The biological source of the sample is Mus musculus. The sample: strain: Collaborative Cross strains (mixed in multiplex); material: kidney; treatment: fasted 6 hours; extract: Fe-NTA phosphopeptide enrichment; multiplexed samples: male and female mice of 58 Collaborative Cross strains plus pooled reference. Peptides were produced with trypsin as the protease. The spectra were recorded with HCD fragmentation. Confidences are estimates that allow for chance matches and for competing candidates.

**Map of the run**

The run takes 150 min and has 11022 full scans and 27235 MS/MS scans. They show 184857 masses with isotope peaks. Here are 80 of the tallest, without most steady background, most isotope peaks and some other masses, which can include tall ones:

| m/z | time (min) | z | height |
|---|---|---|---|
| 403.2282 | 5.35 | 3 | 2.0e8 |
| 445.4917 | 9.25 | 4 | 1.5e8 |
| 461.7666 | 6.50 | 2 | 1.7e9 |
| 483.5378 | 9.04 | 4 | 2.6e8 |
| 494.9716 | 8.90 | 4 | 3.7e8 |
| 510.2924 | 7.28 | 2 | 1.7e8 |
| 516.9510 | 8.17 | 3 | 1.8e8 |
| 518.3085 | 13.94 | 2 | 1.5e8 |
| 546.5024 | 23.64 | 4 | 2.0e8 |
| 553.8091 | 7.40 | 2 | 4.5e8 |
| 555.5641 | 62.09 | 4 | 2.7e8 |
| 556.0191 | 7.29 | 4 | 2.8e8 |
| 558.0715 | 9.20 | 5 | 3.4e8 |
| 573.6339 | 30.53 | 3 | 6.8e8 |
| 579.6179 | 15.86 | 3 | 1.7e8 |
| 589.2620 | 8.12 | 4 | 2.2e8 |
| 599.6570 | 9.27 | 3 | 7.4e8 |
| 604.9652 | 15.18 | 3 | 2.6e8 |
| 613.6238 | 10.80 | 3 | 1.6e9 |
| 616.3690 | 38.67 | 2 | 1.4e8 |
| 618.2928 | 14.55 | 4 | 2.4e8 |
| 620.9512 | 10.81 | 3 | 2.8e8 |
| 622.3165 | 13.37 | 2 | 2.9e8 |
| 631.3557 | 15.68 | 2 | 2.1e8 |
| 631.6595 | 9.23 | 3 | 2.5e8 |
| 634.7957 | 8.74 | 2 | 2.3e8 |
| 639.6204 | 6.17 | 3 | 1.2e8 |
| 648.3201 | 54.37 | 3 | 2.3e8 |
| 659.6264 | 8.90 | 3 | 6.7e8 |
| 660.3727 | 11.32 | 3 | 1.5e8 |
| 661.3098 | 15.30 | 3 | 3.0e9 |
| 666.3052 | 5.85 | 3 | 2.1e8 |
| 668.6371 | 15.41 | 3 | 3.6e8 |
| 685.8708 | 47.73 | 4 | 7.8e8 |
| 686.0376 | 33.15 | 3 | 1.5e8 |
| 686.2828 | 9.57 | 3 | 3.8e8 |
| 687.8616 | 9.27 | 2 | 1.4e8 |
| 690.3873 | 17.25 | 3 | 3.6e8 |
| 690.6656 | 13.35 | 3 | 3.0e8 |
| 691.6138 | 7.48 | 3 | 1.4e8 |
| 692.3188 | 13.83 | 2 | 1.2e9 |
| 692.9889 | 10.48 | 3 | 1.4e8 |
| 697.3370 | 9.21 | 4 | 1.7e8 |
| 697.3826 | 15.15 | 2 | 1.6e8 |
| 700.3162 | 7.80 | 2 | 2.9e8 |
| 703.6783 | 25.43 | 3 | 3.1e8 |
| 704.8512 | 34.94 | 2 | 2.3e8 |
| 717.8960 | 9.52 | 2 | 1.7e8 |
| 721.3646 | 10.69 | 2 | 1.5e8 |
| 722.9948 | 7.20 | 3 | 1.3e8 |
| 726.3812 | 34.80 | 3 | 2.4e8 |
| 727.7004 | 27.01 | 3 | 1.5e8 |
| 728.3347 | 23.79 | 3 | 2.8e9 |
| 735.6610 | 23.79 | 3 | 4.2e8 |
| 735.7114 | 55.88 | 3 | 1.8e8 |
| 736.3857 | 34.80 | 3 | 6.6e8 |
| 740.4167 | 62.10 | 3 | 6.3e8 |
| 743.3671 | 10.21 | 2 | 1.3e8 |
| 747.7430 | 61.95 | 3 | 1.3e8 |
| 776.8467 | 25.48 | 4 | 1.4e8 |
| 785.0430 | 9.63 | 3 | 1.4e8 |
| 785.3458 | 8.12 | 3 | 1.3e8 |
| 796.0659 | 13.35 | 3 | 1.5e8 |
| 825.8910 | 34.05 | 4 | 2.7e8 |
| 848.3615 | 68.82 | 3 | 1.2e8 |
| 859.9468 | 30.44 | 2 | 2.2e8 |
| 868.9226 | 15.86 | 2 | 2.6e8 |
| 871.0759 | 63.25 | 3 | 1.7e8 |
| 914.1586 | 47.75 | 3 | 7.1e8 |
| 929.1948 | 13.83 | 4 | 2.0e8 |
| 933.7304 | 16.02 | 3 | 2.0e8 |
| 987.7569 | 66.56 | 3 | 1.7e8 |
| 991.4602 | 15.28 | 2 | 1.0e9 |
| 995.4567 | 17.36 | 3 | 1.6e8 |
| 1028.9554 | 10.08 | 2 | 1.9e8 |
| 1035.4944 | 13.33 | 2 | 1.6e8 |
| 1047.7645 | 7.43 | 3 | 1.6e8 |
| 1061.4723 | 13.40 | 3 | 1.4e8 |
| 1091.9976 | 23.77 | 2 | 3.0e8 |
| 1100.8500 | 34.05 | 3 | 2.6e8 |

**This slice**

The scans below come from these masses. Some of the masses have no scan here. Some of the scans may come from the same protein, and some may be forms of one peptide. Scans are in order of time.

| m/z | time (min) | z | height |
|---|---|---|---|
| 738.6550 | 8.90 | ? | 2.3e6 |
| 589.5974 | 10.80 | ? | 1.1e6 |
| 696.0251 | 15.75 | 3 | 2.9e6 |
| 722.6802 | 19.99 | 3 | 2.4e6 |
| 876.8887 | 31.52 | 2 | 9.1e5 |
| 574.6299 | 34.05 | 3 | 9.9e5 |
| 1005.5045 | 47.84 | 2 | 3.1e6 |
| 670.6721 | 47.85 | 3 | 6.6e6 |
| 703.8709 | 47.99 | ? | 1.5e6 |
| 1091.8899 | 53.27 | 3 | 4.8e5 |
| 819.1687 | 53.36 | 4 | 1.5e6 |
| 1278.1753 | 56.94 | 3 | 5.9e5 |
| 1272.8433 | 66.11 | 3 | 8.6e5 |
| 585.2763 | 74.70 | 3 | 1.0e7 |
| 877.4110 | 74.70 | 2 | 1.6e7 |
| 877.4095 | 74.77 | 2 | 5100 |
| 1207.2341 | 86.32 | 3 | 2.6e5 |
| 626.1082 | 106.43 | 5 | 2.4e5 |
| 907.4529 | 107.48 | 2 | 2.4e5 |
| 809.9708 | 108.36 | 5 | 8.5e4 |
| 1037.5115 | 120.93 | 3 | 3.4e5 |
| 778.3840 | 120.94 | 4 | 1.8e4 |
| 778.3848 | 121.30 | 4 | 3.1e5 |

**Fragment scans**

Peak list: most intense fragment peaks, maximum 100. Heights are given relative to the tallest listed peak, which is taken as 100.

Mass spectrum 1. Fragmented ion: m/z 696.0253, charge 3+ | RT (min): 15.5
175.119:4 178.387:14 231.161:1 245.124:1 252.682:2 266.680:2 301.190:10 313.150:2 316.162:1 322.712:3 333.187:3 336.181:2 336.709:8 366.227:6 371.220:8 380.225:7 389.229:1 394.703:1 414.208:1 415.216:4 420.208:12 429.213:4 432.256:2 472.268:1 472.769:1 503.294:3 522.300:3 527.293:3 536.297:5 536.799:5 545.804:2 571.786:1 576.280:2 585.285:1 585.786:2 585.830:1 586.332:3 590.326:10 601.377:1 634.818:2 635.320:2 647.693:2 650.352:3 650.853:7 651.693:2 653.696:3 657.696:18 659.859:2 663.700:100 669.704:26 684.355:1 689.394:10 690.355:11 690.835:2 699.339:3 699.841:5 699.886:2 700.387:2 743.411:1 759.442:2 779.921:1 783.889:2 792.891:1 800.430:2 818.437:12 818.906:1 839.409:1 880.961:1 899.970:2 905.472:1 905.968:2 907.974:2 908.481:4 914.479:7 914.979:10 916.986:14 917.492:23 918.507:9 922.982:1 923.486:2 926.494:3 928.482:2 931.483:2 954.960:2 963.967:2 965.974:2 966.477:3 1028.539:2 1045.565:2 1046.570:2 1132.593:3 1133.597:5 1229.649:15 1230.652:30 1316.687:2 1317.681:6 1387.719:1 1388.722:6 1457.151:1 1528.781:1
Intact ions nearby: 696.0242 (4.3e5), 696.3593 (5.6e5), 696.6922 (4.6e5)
Putative IDs: {"(+304.21)-RAS(+79.97)ASPSQVEVSAVASR": "very high, 98%"}
Ion assignments: y1 175.119; b1++ 231.161; y2-NH3 245.124; b2++ 266.680; b3-H3PO4++ 301.190; internal-PSQ 313.150; y3-NH3 316.162; y3 333.187; b4-H3PO4++ 336.709; b5-H3PO4++ 380.225; internal-VEVS 415.216; b5-H2O++ 420.208; b5++ 429.213; y4 432.256; b7-H3PO4++ 472.268; b7-H3PO4++ M+1 472.769; y5 503.294; b8-H3PO4++ 536.297; b8-H3PO4++ M+1 536.799; b8-H2O++ 576.280; b8++ 585.285; b9-H3PO4++ 585.830; y6 590.326; b3-H3PO4 601.377; b9++ 634.818; b9++ M+1 635.320; b10-H3PO4++ 650.352; y7 689.394; precursor-NH3+++ 690.355; b11-H3PO4++ 699.886; b11-H3PO4++ M+1 700.387; b5-H3PO4 759.442; y8-H2O 800.430; y8 818.437; b13-H2O++ 818.906; b5-H2O 839.409; y10-NH3 1028.539; y10 1045.565; y10 M+1 1046.570; y11 1132.593; y12 1229.649; y13 1316.687; y14 1387.719

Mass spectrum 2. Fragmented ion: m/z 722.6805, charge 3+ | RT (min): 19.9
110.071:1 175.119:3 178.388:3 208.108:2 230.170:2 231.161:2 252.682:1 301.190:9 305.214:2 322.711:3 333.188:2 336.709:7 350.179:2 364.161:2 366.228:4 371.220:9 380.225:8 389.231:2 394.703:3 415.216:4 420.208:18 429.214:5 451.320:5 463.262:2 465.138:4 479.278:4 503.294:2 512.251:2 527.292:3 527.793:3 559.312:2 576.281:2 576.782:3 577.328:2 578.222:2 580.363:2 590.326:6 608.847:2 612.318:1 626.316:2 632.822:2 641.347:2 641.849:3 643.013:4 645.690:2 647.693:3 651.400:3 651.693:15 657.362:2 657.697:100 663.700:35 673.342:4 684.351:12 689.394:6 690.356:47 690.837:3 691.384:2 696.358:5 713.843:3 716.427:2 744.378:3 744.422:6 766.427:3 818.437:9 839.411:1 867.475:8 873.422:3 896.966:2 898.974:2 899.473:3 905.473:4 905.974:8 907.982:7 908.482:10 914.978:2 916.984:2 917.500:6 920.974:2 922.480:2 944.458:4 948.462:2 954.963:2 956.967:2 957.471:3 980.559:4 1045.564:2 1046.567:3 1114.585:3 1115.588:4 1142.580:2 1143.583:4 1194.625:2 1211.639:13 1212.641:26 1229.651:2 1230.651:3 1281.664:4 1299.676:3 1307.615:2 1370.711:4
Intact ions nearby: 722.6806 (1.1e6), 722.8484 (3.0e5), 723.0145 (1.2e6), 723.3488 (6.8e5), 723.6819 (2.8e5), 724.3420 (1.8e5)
Against scan 1, the neutral mass is about 79.97 Da heavier. Recurring here: scan 1's y1, y3, y5, y6, y7, y8, y10 and y12.
Putative IDs: {"(+304.21)-RAS(+79.97)AS(+79.97)PSQVEVSAVASR": "moderate, 75%", "(+304.21)-RAS(+79.97)ASPS(+79.97)QVEVSAVASR": "very low, 25%"}
The site of the modification is ambiguous.
Ion assignments (first sequence): y1 175.119; b1++ 231.161; b3-H3PO4++ 301.190; intact tag 305.214; y3 333.188; b4-H3PO4++ 336.709; b3++ 350.179; internal-VEVS 415.216; b5-H3PO4++ 420.208; y5 503.294; b7-H3PO4++ 512.251; b8-H3PO4++ 576.281; b8-H3PO4++ M+1 576.782; y6 590.326; y7 689.394; y8 818.437; b5-H3PO4 839.411; y9 917.500; y10 1045.564; y11-H2O 1114.585; y11-H2O M+1 1115.588; y12-H2O 1211.639; y12 1229.651

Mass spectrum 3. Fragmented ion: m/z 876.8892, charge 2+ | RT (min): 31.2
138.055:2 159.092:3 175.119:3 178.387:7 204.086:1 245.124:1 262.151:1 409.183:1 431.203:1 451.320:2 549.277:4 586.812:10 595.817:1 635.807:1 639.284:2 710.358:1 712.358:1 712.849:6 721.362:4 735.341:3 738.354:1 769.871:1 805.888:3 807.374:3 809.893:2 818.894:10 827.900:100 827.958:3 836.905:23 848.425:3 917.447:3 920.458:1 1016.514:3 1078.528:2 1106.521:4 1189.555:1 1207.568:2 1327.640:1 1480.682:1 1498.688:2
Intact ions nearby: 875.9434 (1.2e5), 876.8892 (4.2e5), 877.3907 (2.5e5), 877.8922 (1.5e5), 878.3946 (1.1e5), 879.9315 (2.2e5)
Putative IDs: {"(+42.01)-GNPGDRVS(+79.97)LGETWSR": "very high, 99%"}
Ion assignments: immonium W 159.092; y1 175.119; y2-NH3 245.124; y2 262.151; y3-NH3 431.203; y4 549.277; y10-H3PO4++ 586.812; b6 639.284; a7 710.358; y13-H3PO4++ 721.362; y6 735.341; b7 738.354; b8-H3PO4 807.374; precursor-H3PO4++ 827.900; y7 848.425; y8-H3PO4 917.447; b9-H3PO4 920.458; y9-H3PO4 1016.514; b11-H3PO4 1106.521; b12-H3PO4 1207.568; b14-H3PO4 1480.682

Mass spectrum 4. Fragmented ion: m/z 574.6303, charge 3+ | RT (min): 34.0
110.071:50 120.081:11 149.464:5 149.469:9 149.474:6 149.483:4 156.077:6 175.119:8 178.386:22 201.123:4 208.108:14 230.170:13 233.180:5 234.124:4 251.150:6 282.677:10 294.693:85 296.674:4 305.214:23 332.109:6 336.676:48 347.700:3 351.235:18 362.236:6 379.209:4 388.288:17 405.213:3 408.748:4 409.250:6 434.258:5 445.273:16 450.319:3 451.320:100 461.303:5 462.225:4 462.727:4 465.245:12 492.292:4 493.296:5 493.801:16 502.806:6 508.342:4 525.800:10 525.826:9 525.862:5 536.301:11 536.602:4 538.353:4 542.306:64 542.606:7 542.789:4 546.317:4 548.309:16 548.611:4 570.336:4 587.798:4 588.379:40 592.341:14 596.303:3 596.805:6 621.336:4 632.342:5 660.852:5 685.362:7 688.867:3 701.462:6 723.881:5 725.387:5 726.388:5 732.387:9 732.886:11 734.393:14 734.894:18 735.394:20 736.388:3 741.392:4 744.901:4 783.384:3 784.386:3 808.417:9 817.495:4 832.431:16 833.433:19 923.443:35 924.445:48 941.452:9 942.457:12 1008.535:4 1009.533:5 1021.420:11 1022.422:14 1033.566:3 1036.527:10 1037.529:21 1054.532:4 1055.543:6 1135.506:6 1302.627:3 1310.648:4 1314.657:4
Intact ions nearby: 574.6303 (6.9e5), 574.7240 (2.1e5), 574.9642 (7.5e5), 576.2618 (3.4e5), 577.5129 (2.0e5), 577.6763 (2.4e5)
Putative IDs: {"(+304.21)-GT(+79.97)FTDDLHK(+304.21)": "very high, 98%"}
Ion assignments: immonium H 110.071; immonium F 120.081; y2++ 294.693; intact tag 305.214; internal-TDD 332.109; y3++ 351.235; b1 362.236; y4++ 408.748; b2-H3PO4 445.273; y1 451.320; y2 588.379; b3-H3PO4 592.341; y3 701.462; b5-H3PO4 808.417; b6-H3PO4 923.443; b6 1021.420; b6 M+1 1022.422; b7-H3PO4 1036.527

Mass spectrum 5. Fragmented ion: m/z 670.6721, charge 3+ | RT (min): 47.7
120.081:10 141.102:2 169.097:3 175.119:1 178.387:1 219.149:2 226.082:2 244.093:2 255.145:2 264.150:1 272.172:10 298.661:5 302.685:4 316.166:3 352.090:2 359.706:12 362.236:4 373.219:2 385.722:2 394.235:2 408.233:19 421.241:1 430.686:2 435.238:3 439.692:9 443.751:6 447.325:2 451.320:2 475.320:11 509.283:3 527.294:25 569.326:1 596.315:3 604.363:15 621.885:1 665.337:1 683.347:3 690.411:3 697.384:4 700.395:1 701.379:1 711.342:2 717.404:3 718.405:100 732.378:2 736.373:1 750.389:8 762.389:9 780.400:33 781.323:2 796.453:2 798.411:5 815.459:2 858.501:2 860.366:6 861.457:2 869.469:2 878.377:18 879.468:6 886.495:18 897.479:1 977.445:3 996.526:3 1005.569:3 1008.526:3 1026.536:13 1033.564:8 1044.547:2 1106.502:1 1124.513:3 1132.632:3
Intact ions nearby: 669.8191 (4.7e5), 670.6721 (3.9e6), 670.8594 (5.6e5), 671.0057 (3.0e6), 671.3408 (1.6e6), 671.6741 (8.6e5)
Putative IDs: {"(+304.21)-GIENPAFVPSS(+79.97)PGTPR": "very high, 98%"}
Ion assignments: immonium F 120.081; internal-PA-CO 141.102; internal-PA 169.097; y1 175.119; internal-EN-H2O 226.082; internal-EN 244.093; y2-NH3 255.145; y5++ 264.150; y2 272.172; y6-H3PO4++ 298.661; internal-PAF 316.166; internal-PSS(+79.97) 352.090; b1 362.236; y3 373.219; y8-H2O++ 430.686; y8++ 439.692; a2 447.325; b2 475.320; y5-H2O 509.283; y5 527.294; y6-H3PO4 596.315; b3 604.363; y7-H3PO4 683.347; a4 690.411; b4-H2O 700.395; b4-NH3 701.379; b4 718.405; y8-H3PO4 780.400; y7 781.323; b5 815.459; a6 858.501; y8-H2O 860.366; b6-NH3 869.469; y8 878.377; y9-H3PO4 879.468; b6 886.495; y9 977.445; a7 1005.569; y10-H3PO4 1026.536; b7 1033.564; y10-H2O 1106.502; y10 1124.513; b8 1132.632

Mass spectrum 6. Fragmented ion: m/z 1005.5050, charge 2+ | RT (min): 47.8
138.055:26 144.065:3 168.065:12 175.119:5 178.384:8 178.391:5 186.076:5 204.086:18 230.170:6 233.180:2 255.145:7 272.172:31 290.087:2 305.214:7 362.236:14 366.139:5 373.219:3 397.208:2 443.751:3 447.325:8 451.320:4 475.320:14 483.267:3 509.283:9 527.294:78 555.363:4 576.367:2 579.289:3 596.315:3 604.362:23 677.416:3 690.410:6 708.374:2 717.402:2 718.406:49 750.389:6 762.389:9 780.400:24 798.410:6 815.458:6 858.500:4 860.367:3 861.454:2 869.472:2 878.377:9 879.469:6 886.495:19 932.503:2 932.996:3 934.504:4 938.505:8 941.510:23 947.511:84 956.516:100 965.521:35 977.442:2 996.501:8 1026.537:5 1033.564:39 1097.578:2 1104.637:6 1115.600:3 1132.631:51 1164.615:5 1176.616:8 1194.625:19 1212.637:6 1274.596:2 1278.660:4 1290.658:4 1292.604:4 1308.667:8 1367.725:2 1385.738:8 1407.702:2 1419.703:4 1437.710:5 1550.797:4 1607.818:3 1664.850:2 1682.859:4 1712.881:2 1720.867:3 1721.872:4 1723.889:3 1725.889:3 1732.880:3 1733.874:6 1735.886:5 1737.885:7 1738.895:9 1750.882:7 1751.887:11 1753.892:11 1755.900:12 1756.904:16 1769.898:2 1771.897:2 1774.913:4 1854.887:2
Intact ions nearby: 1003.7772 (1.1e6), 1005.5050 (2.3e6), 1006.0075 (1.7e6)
Same neutral mass as scan 5, in a different charge state and at about the same time. Shared peaks include scan 5's b7, b8, y1, y2, y3, y5, y8 and y9.
Putative IDs: {"(+304.21)-GIENPAFVPSS(+79.97)PGTPR": "very high, 98%"}
Ion assignments: y1 175.119; y2-NH3 255.145; y2 272.172; intact tag 305.214; b1 362.236; y3 373.219; a2 447.325; b2 475.320; y5-H2O 509.283; y5 527.294; a3 576.367; y6-H3PO4 596.315; b3 604.362; a4 690.410; b4 718.406; y8-H3PO4 780.400; b5 815.458; a6 858.500; y8-H2O 860.367; b6-NH3 869.472; y8 878.377; y9-H3PO4 879.469; b6 886.495; precursor-H3PO4++ 956.516; y9 977.442; precursor-H2O++ 996.501; y10-H3PO4 1026.537; b7 1033.564; y11-H3PO4 1097.578; a8 1104.637; b8-NH3 1115.600; b8 1132.631; y12-H3PO4 1194.625; y12-H2O 1274.596; y12 1292.604; y13-H3PO4 1308.667; b11-H3PO4 1385.738; y14-H3PO4 1437.710; y15-H3PO4 1550.797

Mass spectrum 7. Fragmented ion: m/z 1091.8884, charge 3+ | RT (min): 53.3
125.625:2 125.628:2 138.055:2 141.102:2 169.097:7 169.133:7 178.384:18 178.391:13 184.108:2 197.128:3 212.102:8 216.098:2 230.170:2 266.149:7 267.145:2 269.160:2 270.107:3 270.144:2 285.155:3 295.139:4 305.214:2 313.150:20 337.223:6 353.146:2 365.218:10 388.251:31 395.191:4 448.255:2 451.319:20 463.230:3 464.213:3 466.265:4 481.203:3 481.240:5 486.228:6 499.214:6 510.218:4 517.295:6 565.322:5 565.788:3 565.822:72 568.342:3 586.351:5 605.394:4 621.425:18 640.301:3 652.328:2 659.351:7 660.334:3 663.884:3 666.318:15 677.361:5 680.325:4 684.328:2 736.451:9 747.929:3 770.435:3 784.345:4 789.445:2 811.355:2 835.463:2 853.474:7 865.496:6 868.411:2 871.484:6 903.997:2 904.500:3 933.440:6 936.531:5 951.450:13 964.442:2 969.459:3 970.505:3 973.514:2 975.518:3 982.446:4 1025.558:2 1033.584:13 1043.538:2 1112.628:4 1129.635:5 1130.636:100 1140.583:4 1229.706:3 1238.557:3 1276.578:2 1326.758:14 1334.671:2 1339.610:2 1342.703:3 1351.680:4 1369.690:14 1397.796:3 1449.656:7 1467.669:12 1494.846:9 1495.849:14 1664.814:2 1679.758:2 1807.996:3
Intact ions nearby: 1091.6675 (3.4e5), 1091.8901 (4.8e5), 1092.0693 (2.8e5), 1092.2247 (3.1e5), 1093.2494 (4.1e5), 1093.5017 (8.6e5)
Putative IDs: {"(+304.21)-T(+79.97)PTPSTPGDTQPNTPAPVPPAEDGIK(+304.21)": "very high, 99%"}
Ion assignments: internal-PA-CO 141.102; internal-PA 169.097; internal-PV-CO 169.133; internal-PN-CO 184.108; internal-PV 197.128; internal-PN 212.102; internal-NT 216.098; internal-PAP 266.149; internal-PGD 270.107; internal-TPA 270.144; internal-PNT-H2O 295.139; intact tag 305.214; internal-PNT 313.150; internal-PAPV 365.218; internal-PPAE 395.191; y1 451.319; internal-PNTPA 481.240; b1 486.228; internal-PGDTQ 499.214; internal-PPAED 510.218; y7++ 517.295; y8++ 565.822; b3-H3PO4 586.351; y3 621.425; y10++ 663.884; b3-H2O 666.318; b3 684.328; y4 736.451; y12++ 747.929; b5-H3PO4 770.435; y13-H2O++ 789.445; y5 865.496; b5 868.411; b6-H3PO4 871.484; y15++ 903.997; y15++ M+1 904.500; y6 936.531; b6-H2O 951.450; b6 969.459; b8-H3PO4 1025.558; y7 1033.584; y8-H2O 1112.628; y8 1130.636; b9-H3PO4 1140.583; y9 1229.706; b9 1238.557; y10 1326.758; b10 1339.610; b11-H3PO4 1369.690; y11 1397.796; b11-H2O 1449.656; b11 1467.669; y12 1494.846; y12 M+1 1495.849

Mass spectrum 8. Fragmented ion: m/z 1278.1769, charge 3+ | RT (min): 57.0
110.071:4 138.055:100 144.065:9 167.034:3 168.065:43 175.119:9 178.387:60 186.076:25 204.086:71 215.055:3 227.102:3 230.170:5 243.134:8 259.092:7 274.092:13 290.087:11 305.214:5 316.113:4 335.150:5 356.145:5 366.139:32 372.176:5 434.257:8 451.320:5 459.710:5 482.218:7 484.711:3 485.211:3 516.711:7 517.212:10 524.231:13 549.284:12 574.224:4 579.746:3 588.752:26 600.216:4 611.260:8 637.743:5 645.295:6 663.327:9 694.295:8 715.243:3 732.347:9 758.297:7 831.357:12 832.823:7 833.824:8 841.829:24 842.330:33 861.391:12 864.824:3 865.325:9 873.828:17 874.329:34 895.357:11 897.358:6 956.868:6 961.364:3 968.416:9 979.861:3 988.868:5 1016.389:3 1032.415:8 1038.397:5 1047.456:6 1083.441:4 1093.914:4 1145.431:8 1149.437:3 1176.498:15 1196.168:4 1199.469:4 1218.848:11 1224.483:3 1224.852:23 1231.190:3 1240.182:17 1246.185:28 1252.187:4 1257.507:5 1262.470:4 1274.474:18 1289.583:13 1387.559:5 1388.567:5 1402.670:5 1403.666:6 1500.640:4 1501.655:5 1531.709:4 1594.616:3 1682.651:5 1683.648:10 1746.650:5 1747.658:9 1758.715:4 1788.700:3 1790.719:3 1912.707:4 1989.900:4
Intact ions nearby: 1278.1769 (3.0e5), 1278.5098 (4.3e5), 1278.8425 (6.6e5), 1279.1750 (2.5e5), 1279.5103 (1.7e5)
Putative IDs: {"(+304.21)-EDNS(+79.97)EGEEILEEVGGDPEEEDDHHM(+15.99)EFC(+57.02)R": "very high, 99%"}
Ion assignments: immonium H 110.071; y1 175.119; intact tag 305.214; internal-EGE 316.113; y2 335.150; internal-PEE 356.145; internal-EEI 372.176; b1 434.257; y3 482.218; y7-CH4SO++ 484.711; y7-CH4SO++ M+1 485.211; y7++ 516.711; b2 549.284; y8++ 574.224; internal-PEEED 600.216; y4 611.260; b3 663.327; y5-CH4SO 694.295; internal-PEEEDD 715.243; b4-H3PO4 732.347; y5 758.297; y6-CH4SO 831.357; y13-CH4SO++ 841.829; y13-CH4SO++ M+1 842.330; b5-H3PO4 861.391; y13-H2O++ 864.824; y13++ 873.828; y13++ M+1 874.329; y6 895.357; y7-CH4SO 968.416; b6 1016.389; y7 1032.415; b7-H3PO4 1047.456; y8-CH4SO 1083.441; y18-NH3++ 1093.914; b7 1145.431; b8-H3PO4 1176.498; y9 1262.470; b8 1274.474; b9-H3PO4 1289.583; b9 1387.559; b9 M+1 1388.567; b10-H3PO4 1402.670; b10-H3PO4 M+1 1403.666; b10 1500.640; b10 M+1 1501.655; b11-H3PO4 1531.709; y13-CH4SO 1682.651; y13-CH4SO M+1 1683.648; y13 1746.650; y13 M+1 1747.658; b12 1758.715

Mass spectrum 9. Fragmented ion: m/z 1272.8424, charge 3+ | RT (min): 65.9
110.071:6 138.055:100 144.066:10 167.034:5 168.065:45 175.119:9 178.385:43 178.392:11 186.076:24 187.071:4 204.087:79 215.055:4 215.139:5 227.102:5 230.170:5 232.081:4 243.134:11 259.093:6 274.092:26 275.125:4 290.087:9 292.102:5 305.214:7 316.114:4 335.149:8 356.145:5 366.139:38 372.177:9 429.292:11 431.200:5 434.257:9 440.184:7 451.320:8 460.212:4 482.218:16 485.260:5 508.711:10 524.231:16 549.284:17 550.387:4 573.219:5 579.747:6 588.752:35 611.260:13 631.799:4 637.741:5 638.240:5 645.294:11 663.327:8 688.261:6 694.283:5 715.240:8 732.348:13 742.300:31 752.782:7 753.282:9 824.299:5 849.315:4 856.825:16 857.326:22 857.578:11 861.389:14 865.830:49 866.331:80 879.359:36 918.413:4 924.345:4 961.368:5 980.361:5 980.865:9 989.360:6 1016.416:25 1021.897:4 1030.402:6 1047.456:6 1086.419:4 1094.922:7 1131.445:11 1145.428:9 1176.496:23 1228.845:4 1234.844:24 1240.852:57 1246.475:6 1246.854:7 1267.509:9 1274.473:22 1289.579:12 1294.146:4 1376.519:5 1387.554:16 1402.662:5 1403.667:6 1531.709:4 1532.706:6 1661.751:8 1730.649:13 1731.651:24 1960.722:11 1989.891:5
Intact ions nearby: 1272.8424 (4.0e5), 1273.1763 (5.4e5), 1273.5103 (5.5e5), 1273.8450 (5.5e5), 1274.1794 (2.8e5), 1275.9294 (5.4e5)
Compared with scan 8, this peptide measures about 16.00 Da lighter. Recurring here: scan 8's b3, b7, b8, b9, y1, y2, y3 and y4. Moved by the same mass, divided by the ion's charge: that scan's y5 to 742.300, y6 to 879.359, y7++ to 508.711, y9 to 1246.475, y13 to 1730.649.
Putative IDs: {"(+304.21)-EDNS(+79.97)EGEEILEEVGGDPEEEDDHHMEFC(+57.02)R": "very high, 99%"}
Ion assignments: immonium H 110.071; y1 175.119; intact tag 305.214; internal-EGE 316.114; y2 335.149; internal-PEE 356.145; internal-EEI 372.177; b1 434.257; y6++ 440.184; y3 482.218; internal-EEIL 485.260; y7++ 508.711; b2 549.284; y4 611.260; b3 663.327; y10++ 688.261; internal-PEEEDD 715.240; b4-H3PO4 732.348; y5 742.300; y11++ 752.782; y11++ M+1 753.282; y13-H2O++ 856.825; y13-H2O++ M+1 857.326; b5-H3PO4 861.389; y13++ 865.830; y13++ M+1 866.331; y6 879.359; b6-H3PO4 918.413; y16++ 980.361; y16++ M+1 980.865; b7-H3PO4 1047.456; y8 1131.445; b7 1145.428; b8-H3PO4 1176.496; y9 1246.475; b8 1274.473; b9-H3PO4 1289.579; b9 1387.554; b10-H3PO4 1402.662; b10-H3PO4 M+1 1403.667; b11-H3PO4 1531.709; b11-H3PO4 M+1 1532.706; y13 1730.649; y13 M+1 1731.651

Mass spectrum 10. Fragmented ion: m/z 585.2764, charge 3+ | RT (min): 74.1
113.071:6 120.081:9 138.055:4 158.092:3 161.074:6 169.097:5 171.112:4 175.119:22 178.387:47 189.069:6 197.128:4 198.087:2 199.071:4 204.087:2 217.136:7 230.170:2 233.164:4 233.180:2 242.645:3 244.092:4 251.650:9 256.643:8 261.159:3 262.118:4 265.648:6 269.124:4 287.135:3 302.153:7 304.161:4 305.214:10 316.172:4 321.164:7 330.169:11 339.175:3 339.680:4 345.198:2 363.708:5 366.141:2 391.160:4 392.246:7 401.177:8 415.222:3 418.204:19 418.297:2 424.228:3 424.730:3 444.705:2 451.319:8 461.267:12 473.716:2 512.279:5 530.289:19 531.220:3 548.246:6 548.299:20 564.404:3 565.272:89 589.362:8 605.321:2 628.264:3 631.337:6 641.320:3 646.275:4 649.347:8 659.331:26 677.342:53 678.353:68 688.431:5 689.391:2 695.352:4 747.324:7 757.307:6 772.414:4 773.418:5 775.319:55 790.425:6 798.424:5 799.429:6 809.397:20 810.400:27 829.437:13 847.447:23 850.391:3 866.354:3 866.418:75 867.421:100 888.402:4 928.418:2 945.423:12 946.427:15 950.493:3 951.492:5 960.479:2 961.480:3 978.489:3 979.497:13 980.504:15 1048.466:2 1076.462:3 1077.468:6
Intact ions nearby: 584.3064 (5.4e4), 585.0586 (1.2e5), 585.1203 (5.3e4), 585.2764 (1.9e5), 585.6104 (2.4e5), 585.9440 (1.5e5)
Putative IDs: {"(+304.21)-SS(+79.97)SELGMIFNER": "high, 90%"}
Ion assignments: immonium F 120.081; y1-NH3 158.092; internal-GM-CO 161.074; internal-LG 171.112; y1 175.119; internal-GM 189.069; internal-IF-CO 233.164; internal-NE 244.092; internal-IF 261.159; internal-FN 262.118; y2-NH3 287.135; internal-LGM 302.153; y2 304.161; intact tag 305.214; internal-SEL 330.169; y5++ 339.680; internal-FNE 391.160; b1 392.246; y3-NH3 401.177; y3 418.204; b2-H3PO4 461.267; y4-NH3 548.246; b3-H3PO4 548.299; y4 565.272; b3-H2O 628.264; b3 646.275; b4-H3PO4 677.342; y5 678.353; a4 747.324; b4-H2O 757.307; b4 775.319; b5-H3PO4 790.425; y6 809.397; b6-H3PO4 847.447; y7 866.418; b5 888.402; b6 945.423; b7-H3PO4 978.489; y8 979.497; y8 M+1 980.504; a7 1048.466; b7 1076.462

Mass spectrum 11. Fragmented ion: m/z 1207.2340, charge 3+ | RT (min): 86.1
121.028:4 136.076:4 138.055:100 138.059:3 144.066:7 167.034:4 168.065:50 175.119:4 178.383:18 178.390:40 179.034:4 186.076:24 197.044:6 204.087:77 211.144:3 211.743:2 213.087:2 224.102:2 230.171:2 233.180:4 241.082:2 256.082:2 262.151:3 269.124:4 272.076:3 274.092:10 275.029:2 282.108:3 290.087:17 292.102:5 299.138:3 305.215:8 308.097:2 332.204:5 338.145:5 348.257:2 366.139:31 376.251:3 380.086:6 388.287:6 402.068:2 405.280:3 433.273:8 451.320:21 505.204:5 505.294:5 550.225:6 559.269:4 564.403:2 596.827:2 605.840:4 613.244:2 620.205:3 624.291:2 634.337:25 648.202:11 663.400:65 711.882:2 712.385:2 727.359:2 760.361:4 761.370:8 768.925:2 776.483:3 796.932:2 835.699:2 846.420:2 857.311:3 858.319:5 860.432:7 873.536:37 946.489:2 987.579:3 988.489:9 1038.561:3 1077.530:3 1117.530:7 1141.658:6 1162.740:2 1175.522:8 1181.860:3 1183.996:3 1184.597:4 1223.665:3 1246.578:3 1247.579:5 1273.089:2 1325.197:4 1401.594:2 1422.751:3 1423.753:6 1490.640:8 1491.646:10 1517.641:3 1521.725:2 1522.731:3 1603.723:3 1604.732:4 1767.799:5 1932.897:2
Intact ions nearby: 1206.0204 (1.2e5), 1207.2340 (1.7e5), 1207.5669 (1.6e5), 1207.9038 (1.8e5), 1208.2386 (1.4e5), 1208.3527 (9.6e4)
Putative IDs: {"(+304.21)-AEEPEQEEEDLYYGLPDS(+79.97)PGNPLPDK(+304.21)": "very high, 98%"}
Ion assignments: immonium Y 136.076; internal-PGN 269.124; intact tag 305.215; y3++ 332.204; a1 348.257; b1 376.251; internal-PDS(+79.97) 380.086; y1 451.320; b2 505.294; y9-H3PO4++ 605.840; internal-PEQEE 613.244; b3 634.337; internal-PDS(+79.97)PGN 648.202; y3 663.400; y11-H3PO4++ 711.882; y11-H3PO4++ M+1 712.385; y4 776.483; y13-H3PO4++ 796.932; b5 860.432; y5 873.536; y6 987.579; b6 988.489; b7 1117.530; y8 1141.658; b8 1246.578; y11-H3PO4 1422.751; y11-H3PO4 M+1 1423.753; b10 1490.640; b10 M+1 1491.646; b11 1603.723; b11 M+1 1604.732

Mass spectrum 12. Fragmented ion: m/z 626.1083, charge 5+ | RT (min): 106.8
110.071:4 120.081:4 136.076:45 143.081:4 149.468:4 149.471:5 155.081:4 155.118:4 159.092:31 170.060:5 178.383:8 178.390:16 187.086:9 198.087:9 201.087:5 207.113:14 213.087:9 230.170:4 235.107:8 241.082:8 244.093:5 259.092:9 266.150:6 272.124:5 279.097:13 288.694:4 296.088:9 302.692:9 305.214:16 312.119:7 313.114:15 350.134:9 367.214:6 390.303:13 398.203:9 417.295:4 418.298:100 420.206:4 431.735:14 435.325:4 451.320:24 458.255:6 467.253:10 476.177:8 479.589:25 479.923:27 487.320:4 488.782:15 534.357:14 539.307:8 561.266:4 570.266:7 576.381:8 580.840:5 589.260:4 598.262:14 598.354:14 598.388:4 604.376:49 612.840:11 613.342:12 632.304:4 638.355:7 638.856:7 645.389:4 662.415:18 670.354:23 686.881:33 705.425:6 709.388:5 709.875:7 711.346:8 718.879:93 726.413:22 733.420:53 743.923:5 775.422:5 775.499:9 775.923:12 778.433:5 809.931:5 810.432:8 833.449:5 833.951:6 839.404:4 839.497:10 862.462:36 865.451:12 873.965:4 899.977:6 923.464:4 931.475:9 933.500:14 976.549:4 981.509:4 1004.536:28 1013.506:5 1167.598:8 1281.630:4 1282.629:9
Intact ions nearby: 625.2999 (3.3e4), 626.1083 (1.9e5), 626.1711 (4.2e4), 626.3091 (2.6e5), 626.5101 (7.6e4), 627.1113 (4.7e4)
Putative IDs: {"(+304.21)-LWEEAAYDQS(+79.97)LPDFTHIQM(+15.99)K(+304.21)": "very high, 99%"}
Ion assignments: immonium H 110.071; immonium F 120.081; immonium Y 136.076; internal-AA 143.081; immonium W 159.092; internal-EA 201.087; internal-AY-CO 207.113; internal-PD 213.087; internal-AY 235.107; internal-EE-H2O 241.082; internal-DQ 244.093; internal-EE 259.092; internal-EAA 272.124; internal-YD 279.097; intact tag 305.214; internal-AYD 350.134; a1 390.303; b1 418.298; y1 451.320; y9+++ 479.589; y9+++ M+1 479.923; y5++ 488.782; y2-CH4SO 534.357; y6++ 539.307; a2 576.381; y7-CH4SO++ 580.840; internal-PDFTH 598.262; y2 598.354; b2 604.376; y7++ 612.840; y7++ M+1 613.342; y8-CH4SO++ 638.355; y8-CH4SO++ M+1 638.856; y3-CH4SO 662.415; y8++ 670.354; y9-CH4SO++ 686.881; a3 705.425; y3-NH3 709.388; y9-H2O++ 709.875; internal-PDFTHI 711.346; y9++ 718.879; y3 726.413; b3 733.420; y10++ 775.422; y4-CH4SO 775.499; y11-H3PO4++ 809.931; y11-H3PO4++ M+1 810.432; y4 839.497; b4 862.462; y12-H3PO4++ 873.965; y13-H3PO4++ 931.475; b5 933.500; y5 976.549; b6 1004.536; b7 1167.598; b8 1282.629

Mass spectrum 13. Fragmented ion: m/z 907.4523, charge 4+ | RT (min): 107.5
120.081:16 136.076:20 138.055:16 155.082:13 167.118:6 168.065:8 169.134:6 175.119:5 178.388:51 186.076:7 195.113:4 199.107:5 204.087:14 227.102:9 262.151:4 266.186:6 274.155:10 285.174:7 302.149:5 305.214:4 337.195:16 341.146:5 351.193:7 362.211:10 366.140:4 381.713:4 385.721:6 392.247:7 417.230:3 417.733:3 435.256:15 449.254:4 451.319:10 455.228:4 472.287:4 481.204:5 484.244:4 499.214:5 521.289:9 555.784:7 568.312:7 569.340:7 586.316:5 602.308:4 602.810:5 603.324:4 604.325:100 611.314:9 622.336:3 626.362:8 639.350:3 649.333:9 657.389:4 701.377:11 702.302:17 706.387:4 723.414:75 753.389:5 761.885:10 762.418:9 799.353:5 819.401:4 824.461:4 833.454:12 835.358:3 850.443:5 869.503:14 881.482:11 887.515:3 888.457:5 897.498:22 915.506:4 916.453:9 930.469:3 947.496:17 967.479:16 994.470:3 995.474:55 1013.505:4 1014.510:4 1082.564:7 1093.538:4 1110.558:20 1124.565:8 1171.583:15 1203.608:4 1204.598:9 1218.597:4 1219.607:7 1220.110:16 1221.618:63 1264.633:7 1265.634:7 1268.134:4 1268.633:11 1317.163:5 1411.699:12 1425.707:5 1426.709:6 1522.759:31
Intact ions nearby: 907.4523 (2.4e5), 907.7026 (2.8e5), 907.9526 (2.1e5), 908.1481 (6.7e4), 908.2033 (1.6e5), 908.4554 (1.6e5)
Putative IDs: {"(+304.21)-SET(+79.97)PPVPPPPPYLANYPGFPENGTPGPPISR": "very high, 99%"}
Ion assignments: immonium F 120.081; immonium Y 136.076; internal-PG 155.082; internal-PP-CO 167.118; y1 175.119; internal-PP 195.113; internal-TP 199.107; internal-PE 227.102; y2 262.151; y5++ 285.174; internal-PGF 302.149; intact tag 305.214; internal-PEN 341.146; y7++ 362.211; b1 392.247; internal-PPPY 455.228; y4 472.287; internal-PENGT 499.214; b2 521.289; internal-PPPYL 568.312; y5 569.340; y12-H2O++ 602.308; y12-H2O++ M+1 602.810; b3-H3PO4 604.325; y12++ 611.314; y6 626.362; internal-PPPYLA 639.350; internal-PPPPPY 649.333; b4-H3PO4 701.377; b3 702.302; y7-NH3 706.387; y7 723.414; y15++ 761.885; b4 799.353; y8 824.461; y9 881.482; b6-H3PO4 897.498; a6 967.479; b6 995.474; y11 1124.565; y12-H2O 1203.608; y12-NH3 1204.598; y23++ 1219.607; y23++ M+1 1220.110; y12 1221.618; y24++ 1268.134; b9-H2O 1268.633; y14 1425.707; y14 M+1 1426.709; y15 1522.759

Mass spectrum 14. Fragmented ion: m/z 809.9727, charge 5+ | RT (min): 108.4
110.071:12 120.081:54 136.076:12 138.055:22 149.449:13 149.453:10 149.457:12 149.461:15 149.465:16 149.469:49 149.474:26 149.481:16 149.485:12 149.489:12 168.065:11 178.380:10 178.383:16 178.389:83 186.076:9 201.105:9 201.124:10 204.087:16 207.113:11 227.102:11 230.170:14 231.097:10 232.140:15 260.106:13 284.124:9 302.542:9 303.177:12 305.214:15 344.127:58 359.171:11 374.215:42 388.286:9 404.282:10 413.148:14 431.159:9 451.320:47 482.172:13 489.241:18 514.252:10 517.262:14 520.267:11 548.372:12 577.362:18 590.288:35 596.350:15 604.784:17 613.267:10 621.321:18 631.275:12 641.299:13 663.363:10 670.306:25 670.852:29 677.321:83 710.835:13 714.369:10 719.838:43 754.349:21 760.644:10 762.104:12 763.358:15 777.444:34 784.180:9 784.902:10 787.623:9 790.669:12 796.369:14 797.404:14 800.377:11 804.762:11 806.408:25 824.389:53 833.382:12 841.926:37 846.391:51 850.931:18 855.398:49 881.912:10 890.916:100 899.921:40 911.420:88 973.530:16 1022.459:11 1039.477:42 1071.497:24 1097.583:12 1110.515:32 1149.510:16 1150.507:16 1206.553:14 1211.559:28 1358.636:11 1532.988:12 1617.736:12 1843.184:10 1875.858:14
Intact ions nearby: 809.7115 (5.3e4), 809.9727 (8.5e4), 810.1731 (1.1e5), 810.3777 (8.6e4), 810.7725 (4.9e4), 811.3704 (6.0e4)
Putative IDs: {"(+304.21)-S(+79.97)TSTPNVHMVSTTAPMDSSLMQFTAQSFSTDAAGR": "very low, 30%", "(+304.21)-STS(+79.97)TPNVHMVSTTAPMDSSLMQFTAQSFSTDAAGR": "very low, 30%", "(+304.21)-ST(+79.97)STPNVHMVSTTAPMDSSLMQFTAQSFSTDAAGR": "very low, 20%", "(+304.21)-STST(+79.97)PNVHMVSTTAPMDSSLMQFTAQSFSTDAAGR": "very low, 15%"}
The site of the modification is ambiguous.
Ion assignments (first sequence): immonium H 110.071; immonium F 120.081; internal-SL 201.124; y2 232.140; internal-MQ 260.106; y3 303.177; intact tag 305.214; internal-PMD 344.127; y4 374.215; internal-PMDS 431.159; y5 489.241; y6 590.288; b8++ 604.784; b9-H3PO4++ 621.321; internal-PMDSSL 631.275; b4-H3PO4 663.363; b9++ 670.306; b10-H3PO4++ 670.852; y7 677.321; b10-H2O++ 710.835; b11-H3PO4++ 714.369; b10++ 719.838; b11-H2O++ 754.349; b11++ 763.358; y8 824.389; b14-H3PO4++ 850.931; b13-H2O++ 855.398; b14-H2O++ 890.916; b14++ 899.921; y9 911.420; b7-H3PO4 973.530; y10-NH3 1022.459; y10 1039.477; b7 1071.497; y11 1110.515; b19-H2O++ 1149.510; y12 1211.559; y13 1358.636; y15 1617.736

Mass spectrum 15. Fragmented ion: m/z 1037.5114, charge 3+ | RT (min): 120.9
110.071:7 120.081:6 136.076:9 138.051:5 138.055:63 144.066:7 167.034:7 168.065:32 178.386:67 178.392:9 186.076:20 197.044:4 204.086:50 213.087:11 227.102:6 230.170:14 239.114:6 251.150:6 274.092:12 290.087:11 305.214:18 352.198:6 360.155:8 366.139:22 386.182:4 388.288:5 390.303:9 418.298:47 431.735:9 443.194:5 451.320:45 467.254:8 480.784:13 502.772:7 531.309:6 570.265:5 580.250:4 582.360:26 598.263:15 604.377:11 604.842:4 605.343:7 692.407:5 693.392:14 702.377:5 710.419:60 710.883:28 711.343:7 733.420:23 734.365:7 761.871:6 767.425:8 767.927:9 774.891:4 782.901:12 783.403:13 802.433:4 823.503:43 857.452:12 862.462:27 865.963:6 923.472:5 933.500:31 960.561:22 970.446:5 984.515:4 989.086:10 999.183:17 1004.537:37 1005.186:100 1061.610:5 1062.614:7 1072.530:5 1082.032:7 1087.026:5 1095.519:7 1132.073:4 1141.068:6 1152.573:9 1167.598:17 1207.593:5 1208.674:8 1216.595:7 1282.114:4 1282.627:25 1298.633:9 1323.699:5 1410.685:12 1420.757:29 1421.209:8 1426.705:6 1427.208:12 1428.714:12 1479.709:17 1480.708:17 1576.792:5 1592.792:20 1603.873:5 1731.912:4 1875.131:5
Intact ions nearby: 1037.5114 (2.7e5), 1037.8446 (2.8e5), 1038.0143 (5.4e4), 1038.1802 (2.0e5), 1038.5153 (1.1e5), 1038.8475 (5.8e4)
Against scan 12, this peptide measures about 15.99 Da lighter. Shared peaks include scan 12's b2, b3, b4, b5, b6, b7, b8 and y1. Shifted by that mass, divided by the ion's charge: that scan's y2 to 582.360, y3 to 710.419, y4 to 823.503, y5 to 960.561, y5++ to 480.784.
Putative IDs: {"(+304.21)-LWEEAAYDQS(+79.97)LPDFTHIQMK(+304.21)": "very high, 99%"}
Ion assignments: immonium H 110.071; immonium F 120.081; immonium Y 136.076; internal-PD 213.087; internal-TH 239.114; internal-HI 251.150; intact tag 305.214; internal-THI 352.198; internal-PDF 360.155; internal-FTH 386.182; a1 390.303; b1 418.298; y1 451.320; y5++ 480.784; y6++ 531.309; y2 582.360; internal-PDFTH 598.263; b2 604.377; y7++ 604.842; y3-H2O 692.407; y3-NH3 693.392; y3 710.419; y9++ 710.883; internal-PDFTHI 711.343; b3 733.420; y10++ 767.425; y10++ M+1 767.927; y4 823.503; b4 862.462; y12-H3PO4++ 865.963; y13-H3PO4++ 923.472; b5 933.500; y5 960.561; b6 1004.537; y6 1061.610; y6 M+1 1062.614; b16-H3PO4++ 1095.519; b7 1167.598; y7 1208.674; b8 1282.627; y8 1323.699; b9 1410.685; y9 1420.757; b10-H3PO4 1479.709; b10-H3PO4 M+1 1480.708; b11-H3PO4 1592.792

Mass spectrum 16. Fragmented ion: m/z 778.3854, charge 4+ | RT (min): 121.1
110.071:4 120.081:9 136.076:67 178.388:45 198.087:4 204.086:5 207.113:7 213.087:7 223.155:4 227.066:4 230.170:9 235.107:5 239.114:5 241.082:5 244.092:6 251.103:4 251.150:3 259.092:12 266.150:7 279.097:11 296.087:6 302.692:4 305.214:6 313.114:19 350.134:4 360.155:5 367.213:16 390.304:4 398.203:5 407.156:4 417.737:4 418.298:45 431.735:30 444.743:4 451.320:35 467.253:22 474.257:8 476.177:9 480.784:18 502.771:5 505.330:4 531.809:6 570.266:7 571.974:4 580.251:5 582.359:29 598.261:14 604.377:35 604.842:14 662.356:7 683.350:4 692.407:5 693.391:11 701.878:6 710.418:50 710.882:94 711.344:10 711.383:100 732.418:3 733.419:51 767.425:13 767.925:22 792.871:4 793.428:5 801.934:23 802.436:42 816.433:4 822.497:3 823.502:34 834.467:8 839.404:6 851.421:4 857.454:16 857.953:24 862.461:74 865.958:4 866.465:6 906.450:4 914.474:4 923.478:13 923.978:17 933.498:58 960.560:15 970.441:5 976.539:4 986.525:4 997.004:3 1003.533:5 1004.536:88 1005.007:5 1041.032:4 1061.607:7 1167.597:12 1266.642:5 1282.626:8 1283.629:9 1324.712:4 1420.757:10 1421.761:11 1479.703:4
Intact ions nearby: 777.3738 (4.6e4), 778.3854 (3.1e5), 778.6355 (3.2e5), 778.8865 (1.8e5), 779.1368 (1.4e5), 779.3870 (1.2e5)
The same neutral mass as scan 15, at another charge and at about the same time. Shared peaks include scan 15's y4, y5, y5++, y6, y7++, y9, y9++ and y10++.
Putative IDs: {"(+304.21)-LWEEAAYDQS(+79.97)LPDFTHIQMK(+304.21)": "very high, 99%"}
Ion assignments: immonium H 110.071; immonium F 120.081; immonium Y 136.076; internal-AY-CO 207.113; internal-PD 213.087; internal-HI-CO 223.155; internal-AY 235.107; internal-TH 239.114; internal-EE-H2O 241.082; internal-DQ 244.092; internal-YD-CO 251.103; internal-HI 251.150; internal-EE 259.092; internal-YD 279.097; intact tag 305.214; internal-AYD 350.134; internal-PDF 360.155; a1 390.304; internal-YDQ 407.156; b1 418.298; y1 451.320; y9+++ 474.257; y5++ 480.784; y2 582.359; internal-PDFTH 598.261; b2 604.377; y7++ 604.842; y8++ 662.356; y3-H2O 692.407; y3-NH3 693.391; y9-H2O++ 701.878; y3 710.418; y9++ 710.882; internal-PDFTHI 711.344; y9++ M+1 711.383; b3 733.419; y10++ 767.425; y10++ M+1 767.925; y11-H3PO4++ 801.934; y11-H3PO4++ M+1 802.436; y4 823.502; a4 834.467; b4 862.461; y12-H3PO4++ 865.958; y12-H3PO4++ M+1 866.465; y13-H3PO4++ 923.478; y13-H3PO4++ M+1 923.978; b5 933.498; y5 960.560; a6 976.539; b6-H2O 986.525; b6 1004.536; y14-H3PO4++ 1005.007; y6 1061.607; b7 1167.597; b8 1282.626; b8 M+1 1283.629; y9 1420.757; y9 M+1 1421.761; b10-H3PO4 1479.703

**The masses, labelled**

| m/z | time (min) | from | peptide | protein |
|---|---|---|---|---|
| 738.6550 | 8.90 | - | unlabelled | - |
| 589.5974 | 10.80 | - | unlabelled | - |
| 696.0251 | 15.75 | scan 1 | (+304.21)-RAS(+79.97)ASPSQVEVSAVASR | Slco4c1 |
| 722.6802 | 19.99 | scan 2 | (+304.21)-RAS(+79.97)AS(+79.97)PSQVEVSAVASR (site uncertain) | Slco4c1 |
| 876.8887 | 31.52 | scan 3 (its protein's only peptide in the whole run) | (+42.01)-GNPGDRVS(+79.97)LGETWSR | Acox2 (rests on one peptide) |
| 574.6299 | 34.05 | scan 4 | (+304.21)-GT(+79.97)FTDDLHK(+304.21) | Wnk1 (or a close relative) |
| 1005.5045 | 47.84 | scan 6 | (+304.21)-GIENPAFVPSS(+79.97)PGTPR | Slco4c1 |
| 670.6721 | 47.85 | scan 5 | (+304.21)-GIENPAFVPSS(+79.97)PGTPR | Slco4c1 |
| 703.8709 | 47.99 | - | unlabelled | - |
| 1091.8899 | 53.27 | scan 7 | (+304.21)-T(+79.97)PTPSTPGDTQPNTPAPVPPAEDGIK(+304.21) | Chd4 |
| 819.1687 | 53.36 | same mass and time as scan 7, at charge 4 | (+304.21)-T(+79.97)PTPSTPGDTQPNTPAPVPPAEDGIK(+304.21) | Chd4 |
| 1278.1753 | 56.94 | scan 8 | (+304.21)-EDNS(+79.97)EGEEILEEVGGDPEEEDDHHM(+15.99)EFC(+57.02)R | Chd4 |
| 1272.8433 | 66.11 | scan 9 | (+304.21)-EDNS(+79.97)EGEEILEEVGGDPEEEDDHHMEFC(+57.02)R | Chd4 |
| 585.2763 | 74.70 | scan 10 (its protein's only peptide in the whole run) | (+304.21)-SS(+79.97)SELGMIFNER | Galnt11 (rests on one peptide) |
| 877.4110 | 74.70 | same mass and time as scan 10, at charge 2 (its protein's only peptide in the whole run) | (+304.21)-SS(+79.97)SELGMIFNER | Galnt11 (rests on one peptide) |
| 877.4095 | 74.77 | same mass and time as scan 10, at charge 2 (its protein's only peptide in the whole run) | (+304.21)-SS(+79.97)SELGMIFNER | Galnt11 (rests on one peptide) |
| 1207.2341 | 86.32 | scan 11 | (+304.21)-AEEPEQEEEDLYYGLPDS(+79.97)PGNPLPDK(+304.21) | Bsnd |
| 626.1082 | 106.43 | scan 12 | (+304.21)-LWEEAAYDQS(+79.97)LPDFTHIQM(+15.99)K(+304.21) | Bsnd |
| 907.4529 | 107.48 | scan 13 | (+304.21)-SET(+79.97)PPVPPPPPYLANYPGFPENGTPGPPISR | Prrc2a |
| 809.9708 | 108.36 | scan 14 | (+304.21)-S(+79.97)TSTPNVHMVSTTAPMDSSLMQFTAQSFSTDAAGR (site uncertain) | Araf |
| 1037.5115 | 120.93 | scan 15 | (+304.21)-LWEEAAYDQS(+79.97)LPDFTHIQMK(+304.21) | Bsnd |
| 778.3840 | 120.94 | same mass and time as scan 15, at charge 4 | (+304.21)-LWEEAAYDQS(+79.97)LPDFTHIQMK(+304.21) | Bsnd |
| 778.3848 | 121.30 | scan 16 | (+304.21)-LWEEAAYDQS(+79.97)LPDFTHIQMK(+304.21) | Bsnd |

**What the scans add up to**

- Scans 1, 2, 5 and 6: 2 peptides of Solute carrier organic anion transporter family member 4C1 (Slco4c1, Q8BGD4). These scans cover residues 6-38 of its 722 residues.
- Scans 7, 8 and 9: 2 peptides of Chromodomain-helicase-DNA-binding protein 4 (Chd4, Q6PDQ2). These scans cover residues 418-446 and 1533-1558 of its 1915 residues.
- Scans 11, 12, 15 and 16: 2 peptides of Barttin (Bsnd, Q8VIM4). These scans cover residues 98-117 and 272-297 of its 307 residues.